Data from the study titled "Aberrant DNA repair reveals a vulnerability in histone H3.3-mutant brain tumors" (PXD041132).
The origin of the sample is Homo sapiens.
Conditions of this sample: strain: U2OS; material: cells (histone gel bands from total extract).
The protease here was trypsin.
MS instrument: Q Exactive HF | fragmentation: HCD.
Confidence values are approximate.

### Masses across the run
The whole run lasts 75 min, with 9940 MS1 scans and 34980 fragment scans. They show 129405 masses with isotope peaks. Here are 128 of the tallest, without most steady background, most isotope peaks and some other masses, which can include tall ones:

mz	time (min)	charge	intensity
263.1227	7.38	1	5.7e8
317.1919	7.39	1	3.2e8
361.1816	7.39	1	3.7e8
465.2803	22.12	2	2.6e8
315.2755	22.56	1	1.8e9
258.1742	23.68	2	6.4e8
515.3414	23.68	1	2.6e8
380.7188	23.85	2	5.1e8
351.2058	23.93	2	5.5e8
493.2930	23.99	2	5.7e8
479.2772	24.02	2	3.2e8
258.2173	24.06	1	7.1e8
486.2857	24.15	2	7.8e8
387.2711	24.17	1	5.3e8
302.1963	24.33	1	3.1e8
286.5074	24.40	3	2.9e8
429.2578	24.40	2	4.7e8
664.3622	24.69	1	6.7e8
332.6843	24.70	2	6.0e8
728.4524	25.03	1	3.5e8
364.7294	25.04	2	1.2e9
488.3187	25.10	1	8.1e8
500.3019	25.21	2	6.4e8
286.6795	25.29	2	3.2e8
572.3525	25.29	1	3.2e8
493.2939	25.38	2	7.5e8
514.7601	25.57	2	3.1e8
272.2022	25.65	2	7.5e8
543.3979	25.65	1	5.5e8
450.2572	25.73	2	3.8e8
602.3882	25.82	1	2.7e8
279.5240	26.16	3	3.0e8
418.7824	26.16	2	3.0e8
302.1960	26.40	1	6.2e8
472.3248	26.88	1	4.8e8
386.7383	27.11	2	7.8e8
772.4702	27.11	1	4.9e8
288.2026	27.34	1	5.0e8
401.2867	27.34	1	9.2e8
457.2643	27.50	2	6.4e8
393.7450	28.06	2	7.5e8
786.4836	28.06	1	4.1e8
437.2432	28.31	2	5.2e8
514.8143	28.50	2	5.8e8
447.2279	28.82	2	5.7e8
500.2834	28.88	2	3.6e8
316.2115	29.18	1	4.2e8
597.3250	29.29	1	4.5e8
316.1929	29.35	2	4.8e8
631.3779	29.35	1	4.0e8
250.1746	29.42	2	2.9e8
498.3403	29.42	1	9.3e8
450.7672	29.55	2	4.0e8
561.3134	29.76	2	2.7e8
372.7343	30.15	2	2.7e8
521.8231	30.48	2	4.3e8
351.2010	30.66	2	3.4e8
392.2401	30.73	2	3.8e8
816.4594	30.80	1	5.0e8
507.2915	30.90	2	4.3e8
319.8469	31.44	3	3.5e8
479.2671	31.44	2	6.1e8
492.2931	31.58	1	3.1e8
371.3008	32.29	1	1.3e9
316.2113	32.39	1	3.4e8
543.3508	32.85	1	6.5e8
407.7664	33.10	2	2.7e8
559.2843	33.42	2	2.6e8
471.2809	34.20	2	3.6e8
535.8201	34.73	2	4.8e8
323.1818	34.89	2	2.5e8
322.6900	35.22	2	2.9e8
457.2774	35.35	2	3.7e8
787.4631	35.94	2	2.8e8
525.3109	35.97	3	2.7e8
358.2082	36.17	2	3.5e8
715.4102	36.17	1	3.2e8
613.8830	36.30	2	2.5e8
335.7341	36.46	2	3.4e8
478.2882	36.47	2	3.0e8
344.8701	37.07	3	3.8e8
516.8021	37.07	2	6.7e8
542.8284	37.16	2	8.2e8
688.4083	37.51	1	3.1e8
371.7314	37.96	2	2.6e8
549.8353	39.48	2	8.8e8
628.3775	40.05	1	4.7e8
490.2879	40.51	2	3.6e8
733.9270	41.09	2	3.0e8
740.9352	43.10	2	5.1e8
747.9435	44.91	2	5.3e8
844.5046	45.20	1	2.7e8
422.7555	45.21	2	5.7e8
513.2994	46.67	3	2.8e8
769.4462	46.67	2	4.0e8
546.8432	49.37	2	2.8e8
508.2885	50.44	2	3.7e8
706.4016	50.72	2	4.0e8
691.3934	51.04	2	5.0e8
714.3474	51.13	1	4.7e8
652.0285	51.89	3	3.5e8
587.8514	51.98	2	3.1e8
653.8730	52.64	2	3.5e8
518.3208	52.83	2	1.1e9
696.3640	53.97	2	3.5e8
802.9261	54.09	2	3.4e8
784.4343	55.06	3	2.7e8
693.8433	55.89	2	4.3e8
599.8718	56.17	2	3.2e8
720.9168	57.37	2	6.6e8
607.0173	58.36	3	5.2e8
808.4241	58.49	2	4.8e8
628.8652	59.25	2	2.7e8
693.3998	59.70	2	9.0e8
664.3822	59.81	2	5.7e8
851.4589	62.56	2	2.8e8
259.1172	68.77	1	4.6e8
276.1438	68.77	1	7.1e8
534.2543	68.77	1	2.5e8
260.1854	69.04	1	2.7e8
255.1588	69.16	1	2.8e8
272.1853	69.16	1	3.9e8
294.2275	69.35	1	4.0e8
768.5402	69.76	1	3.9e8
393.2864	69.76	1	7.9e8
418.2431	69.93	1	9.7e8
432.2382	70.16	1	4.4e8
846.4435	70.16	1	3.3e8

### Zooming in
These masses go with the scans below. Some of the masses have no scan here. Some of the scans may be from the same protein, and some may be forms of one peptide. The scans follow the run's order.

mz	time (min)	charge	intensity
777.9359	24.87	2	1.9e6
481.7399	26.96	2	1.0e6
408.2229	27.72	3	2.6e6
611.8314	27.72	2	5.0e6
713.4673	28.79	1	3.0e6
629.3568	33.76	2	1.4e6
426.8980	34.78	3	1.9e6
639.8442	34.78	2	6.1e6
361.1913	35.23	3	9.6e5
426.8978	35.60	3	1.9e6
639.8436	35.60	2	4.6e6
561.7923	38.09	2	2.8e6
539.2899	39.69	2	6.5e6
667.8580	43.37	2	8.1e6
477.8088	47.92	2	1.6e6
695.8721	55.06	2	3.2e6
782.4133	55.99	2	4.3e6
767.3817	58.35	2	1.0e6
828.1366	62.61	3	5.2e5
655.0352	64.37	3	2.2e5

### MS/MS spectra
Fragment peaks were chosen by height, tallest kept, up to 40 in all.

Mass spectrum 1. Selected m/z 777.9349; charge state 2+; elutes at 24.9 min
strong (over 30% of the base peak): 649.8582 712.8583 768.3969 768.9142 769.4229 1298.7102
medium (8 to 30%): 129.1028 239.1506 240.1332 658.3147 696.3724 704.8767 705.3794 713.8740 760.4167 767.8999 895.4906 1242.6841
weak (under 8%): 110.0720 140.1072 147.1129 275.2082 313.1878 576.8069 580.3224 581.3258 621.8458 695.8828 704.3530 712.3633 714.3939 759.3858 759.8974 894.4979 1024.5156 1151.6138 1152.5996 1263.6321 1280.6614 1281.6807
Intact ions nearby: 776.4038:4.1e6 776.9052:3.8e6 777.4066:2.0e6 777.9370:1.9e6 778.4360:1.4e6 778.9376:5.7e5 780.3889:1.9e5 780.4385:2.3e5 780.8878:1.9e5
Fragment ions: none made
Top candidate: no confident match

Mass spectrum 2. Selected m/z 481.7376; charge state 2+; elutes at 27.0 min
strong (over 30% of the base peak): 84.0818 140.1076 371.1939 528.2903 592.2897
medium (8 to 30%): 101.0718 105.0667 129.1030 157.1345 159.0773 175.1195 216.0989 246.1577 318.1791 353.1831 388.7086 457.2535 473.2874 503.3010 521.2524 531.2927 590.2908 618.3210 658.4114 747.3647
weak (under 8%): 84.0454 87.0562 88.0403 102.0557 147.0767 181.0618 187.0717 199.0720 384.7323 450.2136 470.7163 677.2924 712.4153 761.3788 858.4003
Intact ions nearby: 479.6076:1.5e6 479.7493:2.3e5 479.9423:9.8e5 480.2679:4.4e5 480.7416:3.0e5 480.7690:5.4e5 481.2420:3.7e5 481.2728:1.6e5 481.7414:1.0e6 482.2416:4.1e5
Fragment ions: y1 175.1195, y4 450.2136, y5 521.2524, y6 592.2897, y7 2+ 388.7086, b2 187.0717, b3 371.1939, y5-CH4SO 457.2535, y6-CH4SO 528.2903, y7-CH4SO 712.4153, b3-H2O 353.1831, a1 88.0403, a2 159.0773
Top candidate: DAK(prop)AAM(ox)AGR (fairly high, 90%)
From: L-aminoadipate-semialdehyde dehydrogenase-phosphopantetheinyl transferase (AASDHPPT, Q9NRN7)

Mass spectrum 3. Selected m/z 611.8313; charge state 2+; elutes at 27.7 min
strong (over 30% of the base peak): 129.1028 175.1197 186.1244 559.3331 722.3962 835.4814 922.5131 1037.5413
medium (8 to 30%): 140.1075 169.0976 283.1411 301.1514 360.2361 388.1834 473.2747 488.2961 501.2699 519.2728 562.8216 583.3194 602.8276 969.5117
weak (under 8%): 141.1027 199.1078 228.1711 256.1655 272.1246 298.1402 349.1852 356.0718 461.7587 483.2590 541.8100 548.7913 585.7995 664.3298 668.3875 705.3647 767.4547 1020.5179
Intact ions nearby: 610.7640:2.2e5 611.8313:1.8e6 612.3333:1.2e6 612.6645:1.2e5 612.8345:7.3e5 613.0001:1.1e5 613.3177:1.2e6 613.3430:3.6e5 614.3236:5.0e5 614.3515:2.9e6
Fragment ions: y1 175.1197, y3 360.2361, y4 488.2961, y5 559.3331, y6 722.3962, y7 835.4814, y8 922.5131, y8 2+ 461.7587, y9 1037.5413, y9 2+ 519.2728, y10 2+ 583.3194, b2 186.1244, b3 301.1514, b4 388.1834, b5 501.2699, b6 664.3298, y6-NH3 705.3647, y9-NH3 1020.5179, b2-NH3 169.0976, b3-H2O 283.1411, b5-H2O 483.2590, a5 473.2747, prec-H2O 2+ 602.8276
Top candidate: GKDSLYAQGKR (high, 99%)
From: Large ribosomal subunit protein eL42 (RPL36A, P83881)

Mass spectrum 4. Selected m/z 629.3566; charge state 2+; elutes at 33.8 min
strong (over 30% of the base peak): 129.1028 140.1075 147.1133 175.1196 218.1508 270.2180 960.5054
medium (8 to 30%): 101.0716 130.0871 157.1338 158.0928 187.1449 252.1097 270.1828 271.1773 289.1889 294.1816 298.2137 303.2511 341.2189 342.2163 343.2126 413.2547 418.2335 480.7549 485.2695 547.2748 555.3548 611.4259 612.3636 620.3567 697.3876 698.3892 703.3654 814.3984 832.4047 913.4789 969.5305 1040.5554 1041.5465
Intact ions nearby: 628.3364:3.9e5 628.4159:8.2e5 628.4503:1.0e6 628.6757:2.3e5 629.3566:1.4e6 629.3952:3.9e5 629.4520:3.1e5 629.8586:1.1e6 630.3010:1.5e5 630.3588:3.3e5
Fragment ions: y1 147.1133, y2 218.1508, y3 289.1889, y4 418.2335, y5 547.2748, y7 703.3654, y8 832.4047, y9 960.5054, y9 2+ 480.7549, b2 298.2137, b4 555.3548, b8 969.5305, b8 2+ 485.2695, b9 1040.5554, y1-H2O 129.1028, y1-NH3 130.0871, y3-H2O 271.1773, y8-H2O 814.3984, a1 157.1338, a2 270.2180, prec-H2O 2+ 620.3567
Top candidate: K(prop)IKEGVEEAAK (fairly high, 85%)
From: Mitochondrial import inner membrane translocase subunit TIM44 (TIMM44, O43615)

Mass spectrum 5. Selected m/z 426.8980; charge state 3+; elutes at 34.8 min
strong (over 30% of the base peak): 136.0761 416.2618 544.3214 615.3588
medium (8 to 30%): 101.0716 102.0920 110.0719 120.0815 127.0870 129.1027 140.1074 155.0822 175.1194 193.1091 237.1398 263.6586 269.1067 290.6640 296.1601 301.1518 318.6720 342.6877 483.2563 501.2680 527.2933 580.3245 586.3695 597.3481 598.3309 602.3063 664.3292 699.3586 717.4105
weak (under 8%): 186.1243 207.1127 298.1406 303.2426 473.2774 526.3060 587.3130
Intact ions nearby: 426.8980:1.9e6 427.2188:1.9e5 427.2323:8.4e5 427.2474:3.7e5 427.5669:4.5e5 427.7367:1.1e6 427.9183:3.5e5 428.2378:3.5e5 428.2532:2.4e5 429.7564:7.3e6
Compared with scan 3, the neutral mass is about 56.02 Da heavier. The peaks in common include scan 3's b2, b3, b5, b6 and y1. Shifted by that mass: that scan's y3 to 416.2618, y4 to 544.3214, y5 to 615.3588.
Fragment ions: y1 175.1194, y3 416.2618, y4 544.3214, y5 615.3588, b2 186.1243, b3 301.1518, b5 501.2680, b6 664.3292, y4-NH3 527.2933, y5-NH3 598.3309, b5-H2O 483.2563, imm Q 101.0716, imm Y 136.0761
Top candidate: GKDSLYAQGK(prop)R (fairly high, 90%)
From: Large ribosomal subunit protein eL42 (RPL36A, P83881)

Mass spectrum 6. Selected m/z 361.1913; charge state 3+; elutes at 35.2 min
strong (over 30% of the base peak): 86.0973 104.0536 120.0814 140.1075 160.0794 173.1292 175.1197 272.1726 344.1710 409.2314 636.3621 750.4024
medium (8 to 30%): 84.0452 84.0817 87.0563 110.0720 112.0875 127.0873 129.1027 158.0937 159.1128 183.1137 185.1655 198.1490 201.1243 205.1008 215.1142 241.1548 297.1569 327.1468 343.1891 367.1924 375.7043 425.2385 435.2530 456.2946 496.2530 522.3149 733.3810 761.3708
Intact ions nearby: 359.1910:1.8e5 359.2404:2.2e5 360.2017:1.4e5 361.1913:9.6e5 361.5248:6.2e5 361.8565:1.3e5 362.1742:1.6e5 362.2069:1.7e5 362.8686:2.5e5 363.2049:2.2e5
Fragment ions: y1 175.1197, y2 272.1726, y3 409.2314, y4 522.3149, y5 636.3621, y6 750.4024, y6 2+ 375.7043, y7 2+ 425.2385, y1-NH3 158.0937, y6-NH3 733.3810, y6-NH3 2+ 367.1924, a2 205.1008, int(TV-CO) 173.1292, int(TV-H2O) 183.1137, int(TV) 201.1243, imm L/I 86.0973, imm N 87.0563, imm M 104.0536, imm H 110.0720, imm R-NH3 112.0875
Top candidate: MTVNNLHPR (high, 99%)
From: Polymerase delta-interacting protein 3 (POLDIP3, Q9BY77)

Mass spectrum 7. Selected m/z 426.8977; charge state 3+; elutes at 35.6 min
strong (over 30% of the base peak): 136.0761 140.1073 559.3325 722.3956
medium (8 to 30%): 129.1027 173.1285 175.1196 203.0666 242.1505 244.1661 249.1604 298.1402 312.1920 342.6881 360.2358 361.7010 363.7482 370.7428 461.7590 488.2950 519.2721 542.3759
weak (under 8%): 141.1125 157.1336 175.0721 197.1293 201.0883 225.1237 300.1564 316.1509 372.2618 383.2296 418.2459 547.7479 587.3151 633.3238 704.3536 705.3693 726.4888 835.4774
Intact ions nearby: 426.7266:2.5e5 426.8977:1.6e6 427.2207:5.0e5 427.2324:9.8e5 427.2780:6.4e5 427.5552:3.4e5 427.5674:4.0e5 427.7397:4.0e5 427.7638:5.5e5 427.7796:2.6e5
Compared with scan 3, the neutral mass is about 56.02 Da heavier. Shared peaks include scan 3's y1, y3, y4, y5, y6, y7, y8 2+ and y9 2+. Shifted by that mass: that scan's b2 to 242.1505.
Fragment ions: y1 175.1196, y3 360.2358, y4 488.2950, y5 559.3325, y6 722.3956, y6 2+ 361.7010, y7 835.4774, y7 2+ 418.2459, y8 2+ 461.7590, y9 2+ 519.2721, b2 242.1505, y6-NH3 705.3693, b2-NH3 225.1237, int(DS-CO) 175.0721, int(DS) 203.0666, int(DSL-H2O) 298.1402, int(K(prop)D) 300.1564, int(DSL) 316.1509, imm Y 136.0761
Top candidate: GK(prop)DSLYAQGKR (fairly high, 90%)
From: Large ribosomal subunit protein eL42 (RPL36A, P83881)

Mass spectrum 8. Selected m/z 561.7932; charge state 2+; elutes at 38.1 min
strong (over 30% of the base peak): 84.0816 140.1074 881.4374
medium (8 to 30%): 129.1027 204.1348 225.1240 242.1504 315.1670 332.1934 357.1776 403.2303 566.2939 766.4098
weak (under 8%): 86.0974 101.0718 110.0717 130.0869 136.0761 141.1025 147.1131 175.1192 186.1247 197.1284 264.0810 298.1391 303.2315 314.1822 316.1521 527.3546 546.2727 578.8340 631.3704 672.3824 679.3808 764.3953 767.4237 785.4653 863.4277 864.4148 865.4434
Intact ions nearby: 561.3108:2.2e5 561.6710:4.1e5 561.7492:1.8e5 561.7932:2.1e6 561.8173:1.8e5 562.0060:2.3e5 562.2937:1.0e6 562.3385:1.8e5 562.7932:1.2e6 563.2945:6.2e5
Against scan 7, this peptide measures about 156.10 Da lighter. The peaks in common include that scan's b2. Shifted by that mass: that scan's y3 to 204.1348 (y2 here), y4 to 332.1934 (y3 here), y5 to 403.2303 (y4 here), y6 to 566.2939 (y5 here), y7 to 679.3808 (y6 here).
Fragment ions: y1 147.1131, y2 204.1348, y3 332.1934, y4 403.2303, y5 566.2939, y6 679.3808, y7 766.4098, y8 881.4374, b2 242.1504, b3 357.1776, y1-H2O 129.1027, y1-NH3 130.0869, y2-H2O 186.1247, y3-H2O 314.1822, y3-NH3 315.1670, y8-H2O 863.4277, y8-NH3 864.4148, b2-NH3 225.1240, int(DSL-H2O) 298.1391, int(DSL) 316.1521, imm K-NH3 84.0816, imm L/I 86.0974, imm Q 101.0718, imm Y 136.0761
Top candidate: GK(prop)DSLYAQGK (fairly high, 90%)
From: Large ribosomal subunit protein eL42 (RPL36A, P83881)

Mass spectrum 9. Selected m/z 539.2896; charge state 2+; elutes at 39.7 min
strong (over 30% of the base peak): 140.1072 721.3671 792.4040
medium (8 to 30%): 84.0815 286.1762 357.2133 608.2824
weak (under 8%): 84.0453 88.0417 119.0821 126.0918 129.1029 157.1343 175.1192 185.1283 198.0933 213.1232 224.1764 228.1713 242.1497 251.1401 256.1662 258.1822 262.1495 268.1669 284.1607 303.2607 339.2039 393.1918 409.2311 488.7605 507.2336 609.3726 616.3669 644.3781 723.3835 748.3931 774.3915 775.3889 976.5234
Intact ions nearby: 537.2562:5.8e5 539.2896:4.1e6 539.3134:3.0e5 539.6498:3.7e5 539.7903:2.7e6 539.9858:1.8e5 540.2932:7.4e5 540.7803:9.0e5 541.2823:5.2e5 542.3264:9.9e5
Fragment ions: y1 175.1192, y2 262.1495, y3 393.1918, y4 507.2336, y5 608.2824, y6 721.3671, y7 792.4040, y8 976.5234, b2 286.1762, b3 357.2133, y7-H2O 774.3915, b2-H2O 268.1669, b3-H2O 339.2039, a2 258.1822, int(AL-CO) 157.1343, int(AL) 185.1283, int(K(prop)A-CO) 228.1713, int(K(prop)A) 256.1662
Top candidate: TK(prop)ALTNMSR (fairly high, 90%)
From: Polymerase delta-interacting protein 3 (POLDIP3, Q9BY77)

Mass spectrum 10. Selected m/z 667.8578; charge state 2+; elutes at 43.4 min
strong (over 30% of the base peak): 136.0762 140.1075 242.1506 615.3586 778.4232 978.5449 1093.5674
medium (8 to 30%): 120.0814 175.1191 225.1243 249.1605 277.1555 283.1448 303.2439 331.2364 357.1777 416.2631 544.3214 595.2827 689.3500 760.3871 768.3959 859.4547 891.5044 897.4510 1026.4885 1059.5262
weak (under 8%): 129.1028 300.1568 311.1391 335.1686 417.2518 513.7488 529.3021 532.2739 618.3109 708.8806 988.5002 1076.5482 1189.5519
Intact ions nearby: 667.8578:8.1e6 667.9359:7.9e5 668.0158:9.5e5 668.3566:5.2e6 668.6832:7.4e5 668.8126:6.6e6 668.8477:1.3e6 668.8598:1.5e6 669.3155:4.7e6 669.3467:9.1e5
Relative to scan 5, this peptide measures about 56.03 Da heavier. Shared peaks include that scan's y1, y3, y4 and y5. Moved by the same mass: scan 5's b2 to 242.1506, b3 to 357.1777.
Fragment ions: y1 175.1191, y3 416.2631, y4 544.3214, y5 615.3586, y6 778.4232, y7 891.5044, y8 978.5449, y9 1093.5674, b2 242.1506, b3 357.1777, y9-NH3 1076.5482, b2-NH3 225.1243, int(LY-CO) 249.1605, int(LY) 277.1555, int(K(prop)D) 300.1568, imm Y 136.0762
Top candidate: GK(prop)DSLYAQGK(prop)R (fairly high, 90%)
From: Large ribosomal subunit protein eL42 (RPL36A, P83881)

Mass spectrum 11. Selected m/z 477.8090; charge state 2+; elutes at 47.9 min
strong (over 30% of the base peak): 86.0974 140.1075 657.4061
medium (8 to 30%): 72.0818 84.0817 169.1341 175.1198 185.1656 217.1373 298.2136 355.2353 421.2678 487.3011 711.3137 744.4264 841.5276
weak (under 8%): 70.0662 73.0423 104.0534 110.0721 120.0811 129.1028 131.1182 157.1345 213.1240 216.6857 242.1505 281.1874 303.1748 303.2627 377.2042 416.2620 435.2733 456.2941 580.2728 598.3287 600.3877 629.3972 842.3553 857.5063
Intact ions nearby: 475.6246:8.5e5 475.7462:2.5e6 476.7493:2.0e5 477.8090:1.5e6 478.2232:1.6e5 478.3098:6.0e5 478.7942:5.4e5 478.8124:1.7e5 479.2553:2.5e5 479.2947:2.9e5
Fragment ions: y1 175.1198, y2 303.1748, y3 416.2620, y4 487.3011, y5 600.3877, y6 657.4061, y7 841.5276, y7 2+ 421.2678, b2 298.2136, b3 355.2353, b2-NH3 281.1874, int(K(prop)G) 242.1505, imm L/I 86.0974
Top candidate: LK(prop)GLALQR (fairly high, 90%)
From: Spectrin alpha chain, non-erythrocytic 1 (SPTAN1, Q13813)

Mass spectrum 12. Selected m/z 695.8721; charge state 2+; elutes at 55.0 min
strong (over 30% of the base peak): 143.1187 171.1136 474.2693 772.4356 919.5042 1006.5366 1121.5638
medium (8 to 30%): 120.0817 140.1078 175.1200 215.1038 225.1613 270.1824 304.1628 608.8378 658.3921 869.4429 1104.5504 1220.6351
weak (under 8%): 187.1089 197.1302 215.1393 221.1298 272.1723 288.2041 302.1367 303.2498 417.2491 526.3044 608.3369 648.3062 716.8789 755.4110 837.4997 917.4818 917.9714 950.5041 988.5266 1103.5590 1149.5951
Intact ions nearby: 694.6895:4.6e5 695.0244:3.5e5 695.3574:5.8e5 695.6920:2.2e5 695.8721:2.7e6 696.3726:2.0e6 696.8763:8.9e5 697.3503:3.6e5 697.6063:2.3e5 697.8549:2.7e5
Fragment ions: y1 175.1200, y2 304.1628, y3 417.2491, y4 474.2693, y5 658.3921, y6 772.4356, y7 919.5042, y8 1006.5366, y9 1121.5638, y10 1220.6351, b2 171.1136, b3 270.1824, b8 917.4818, y6-NH3 755.4110, y8-H2O 988.5266, y9-H2O 1103.5590, a2 143.1187, int(VD-CO) 187.1089, int(VD) 215.1038, int(VDS) 302.1367, imm F 120.0817
Top candidate: GLVDSFNK(prop)GLER (fairly high, 90%)
From: Protein disulfide isomerase CRELD1 (CRELD1, Q96HD1)

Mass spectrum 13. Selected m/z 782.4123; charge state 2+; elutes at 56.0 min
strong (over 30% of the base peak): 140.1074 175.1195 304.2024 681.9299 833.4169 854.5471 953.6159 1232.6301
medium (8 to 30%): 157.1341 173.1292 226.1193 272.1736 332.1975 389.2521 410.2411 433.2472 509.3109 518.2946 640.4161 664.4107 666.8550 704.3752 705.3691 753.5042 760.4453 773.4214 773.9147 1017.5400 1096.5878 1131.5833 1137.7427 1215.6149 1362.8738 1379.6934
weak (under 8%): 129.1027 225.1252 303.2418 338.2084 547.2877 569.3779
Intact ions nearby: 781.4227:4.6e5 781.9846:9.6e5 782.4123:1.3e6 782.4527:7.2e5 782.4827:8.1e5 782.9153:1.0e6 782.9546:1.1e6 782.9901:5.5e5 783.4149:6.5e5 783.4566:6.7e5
Fragment ions: y1 175.1195, y3 389.2521, y4 518.2946, y5 704.3752, y6 833.4169, y7 1017.5400, y8 1131.5833, y9 1232.6301, y10 1379.6934, b2 332.1975, b3 433.2472, b4 547.2877, y9-NH3 1215.6149, a1 157.1341, a2 304.2024
Top candidate: K(prop)FTNK(prop)EWETIR (fairly high, 85%)
From: L-aminoadipate-semialdehyde dehydrogenase-phosphopantetheinyl transferase (AASDHPPT, Q9NRN7)

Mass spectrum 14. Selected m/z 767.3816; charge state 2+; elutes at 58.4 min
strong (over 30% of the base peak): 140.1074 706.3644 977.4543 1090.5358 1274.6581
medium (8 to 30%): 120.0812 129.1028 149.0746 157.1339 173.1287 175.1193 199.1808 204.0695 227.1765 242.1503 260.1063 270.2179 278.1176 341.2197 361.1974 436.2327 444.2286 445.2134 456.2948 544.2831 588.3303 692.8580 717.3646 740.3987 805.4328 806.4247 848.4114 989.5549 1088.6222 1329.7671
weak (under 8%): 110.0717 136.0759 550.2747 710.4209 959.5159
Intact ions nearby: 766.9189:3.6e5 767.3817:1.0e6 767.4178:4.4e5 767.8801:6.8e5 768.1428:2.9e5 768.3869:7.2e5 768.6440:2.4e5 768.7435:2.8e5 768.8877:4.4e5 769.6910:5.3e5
Fragment ions: y1 175.1193, y2 361.1974, y4 588.3303, y5 717.3646, y6 848.4114, y7 977.4543, y8 1090.5358, y9 1274.6581, b2 260.1063, b3 444.2286, y10-H2O 2+ 692.8580
Top candidate: MQK(prop)LEMEQVWR (fairly high, 90%)
From: Lysosomal alpha-mannosidase (MAN2B1, O00754)

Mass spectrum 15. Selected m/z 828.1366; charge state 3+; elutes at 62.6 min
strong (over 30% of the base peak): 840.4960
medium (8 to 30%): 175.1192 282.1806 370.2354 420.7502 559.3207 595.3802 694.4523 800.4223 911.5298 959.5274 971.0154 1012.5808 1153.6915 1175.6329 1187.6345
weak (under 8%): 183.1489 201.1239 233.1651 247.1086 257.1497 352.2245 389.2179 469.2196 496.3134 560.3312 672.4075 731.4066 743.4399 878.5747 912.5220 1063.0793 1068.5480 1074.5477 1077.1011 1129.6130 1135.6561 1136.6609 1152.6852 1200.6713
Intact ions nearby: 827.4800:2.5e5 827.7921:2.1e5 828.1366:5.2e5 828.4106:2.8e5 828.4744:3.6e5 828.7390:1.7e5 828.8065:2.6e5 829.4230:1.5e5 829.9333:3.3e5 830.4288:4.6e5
Fragment ions: y1 175.1192, y5 559.3207, y6 672.4075, y7 743.4399, y8 840.4960, y8 2+ 420.7502, y9 911.5298, y10 1012.5808, y11 1175.6329, b3 282.1806, b5 496.3134, b8 878.5747, int(SI) 201.1239, int(PLTK(prop)V) 595.3802, int(PLTK(prop)VV) 694.4523
Top candidate: ALPLTK(prop)VVQNDAYTAPALPSSIR selected as M+1 (fairly high, 85%)
From: Polymerase delta-interacting protein 3 (POLDIP3, Q9BY77)

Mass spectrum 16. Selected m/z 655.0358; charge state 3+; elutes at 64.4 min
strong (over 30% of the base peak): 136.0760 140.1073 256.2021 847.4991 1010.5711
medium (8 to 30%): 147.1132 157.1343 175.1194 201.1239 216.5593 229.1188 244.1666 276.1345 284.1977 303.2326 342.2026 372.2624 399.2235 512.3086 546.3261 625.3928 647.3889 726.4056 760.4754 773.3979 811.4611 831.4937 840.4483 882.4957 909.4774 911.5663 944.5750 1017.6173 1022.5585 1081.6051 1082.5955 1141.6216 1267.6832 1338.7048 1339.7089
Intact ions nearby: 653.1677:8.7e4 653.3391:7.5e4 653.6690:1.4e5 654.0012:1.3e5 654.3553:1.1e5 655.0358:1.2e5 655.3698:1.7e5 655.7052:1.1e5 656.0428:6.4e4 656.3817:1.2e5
Fragment ions: y1 147.1132, y2 244.1666, y3 372.2624, y5 647.3889, y6 760.4754, y7 847.4991, y8 1010.5711, y9 1081.6051, y11 1267.6832, y12 1338.7048, y13 2+ 726.4056, y15 2+ 840.4483, b2 284.1977, b3 399.2235, b4 512.3086, b5 625.3928, b7 811.4611, b8 882.4957, a1 157.1343, a2 256.2021, int(SI) 201.1239, int(DI) 229.1188, int(FQ) 276.1345, int(DII) 342.2026, imm Y 136.0760, y12 iso1 1339.7089
Top candidate: K(prop)VDIIADAAYSIFQKPK (medium, 75%) or (prop)-KVDIIADAAYSIFQKPK (very low, 15%)
Positional isomers that this scan does not fully resolve.
From: Hydroxysteroid dehydrogenase-like protein 2 (HSDL2, Q6YN16)

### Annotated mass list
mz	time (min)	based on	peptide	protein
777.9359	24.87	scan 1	unassigned	-
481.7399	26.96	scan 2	DAK(prop)AAM(ox)AGR	AASDHPPT
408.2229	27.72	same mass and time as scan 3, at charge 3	GKDSLYAQGKR	RPL36A
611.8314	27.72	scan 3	GKDSLYAQGKR	RPL36A
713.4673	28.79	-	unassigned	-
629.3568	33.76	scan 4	K(prop)IKEGVEEAAK	TIMM44
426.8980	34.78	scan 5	GKDSLYAQGK(prop)R	RPL36A
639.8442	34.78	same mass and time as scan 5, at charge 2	GKDSLYAQGK(prop)R	RPL36A
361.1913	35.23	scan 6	MTVNNLHPR	POLDIP3
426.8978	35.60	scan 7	GK(prop)DSLYAQGKR	RPL36A
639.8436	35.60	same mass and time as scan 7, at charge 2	GK(prop)DSLYAQGKR	RPL36A
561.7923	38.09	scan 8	GK(prop)DSLYAQGK	RPL36A
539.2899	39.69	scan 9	TK(prop)ALTNMSR	POLDIP3
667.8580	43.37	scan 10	GK(prop)DSLYAQGK(prop)R	RPL36A
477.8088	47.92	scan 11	LK(prop)GLALQR	SPTAN1
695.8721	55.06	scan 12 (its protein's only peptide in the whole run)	GLVDSFNK(prop)GLER	CRELD1 (rests on one peptide)
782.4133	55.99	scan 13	K(prop)FTNK(prop)EWETIR	AASDHPPT
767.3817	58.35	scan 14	MQK(prop)LEMEQVWR	MAN2B1
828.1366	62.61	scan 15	ALPLTK(prop)VVQNDAYTAPALPSSIR selected as M+1	POLDIP3
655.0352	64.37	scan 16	K(prop)VDIIADAAYSIFQKPK (site uncertain)	HSDL2

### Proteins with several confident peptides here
- Scans 2 and 13: 2 peptides of L-aminoadipate-semialdehyde dehydrogenase-phosphopantetheinyl transferase (AASDHPPT, Q9NRN7). These scans cover residues 56-64 and 151-161 of its 309 residues.
- Scans 3, 5, 7, 8 and 10: 2 peptides of Large ribosomal subunit protein eL42 (RPL36A, P83881). These scans cover residues 29-39 of its 106 residues.
- Scans 6, 9 and 15: 3 peptides of Polymerase delta-interacting protein 3 (POLDIP3, Q9BY77). These scans cover residues 224-255 and 282-290 of its 421 residues.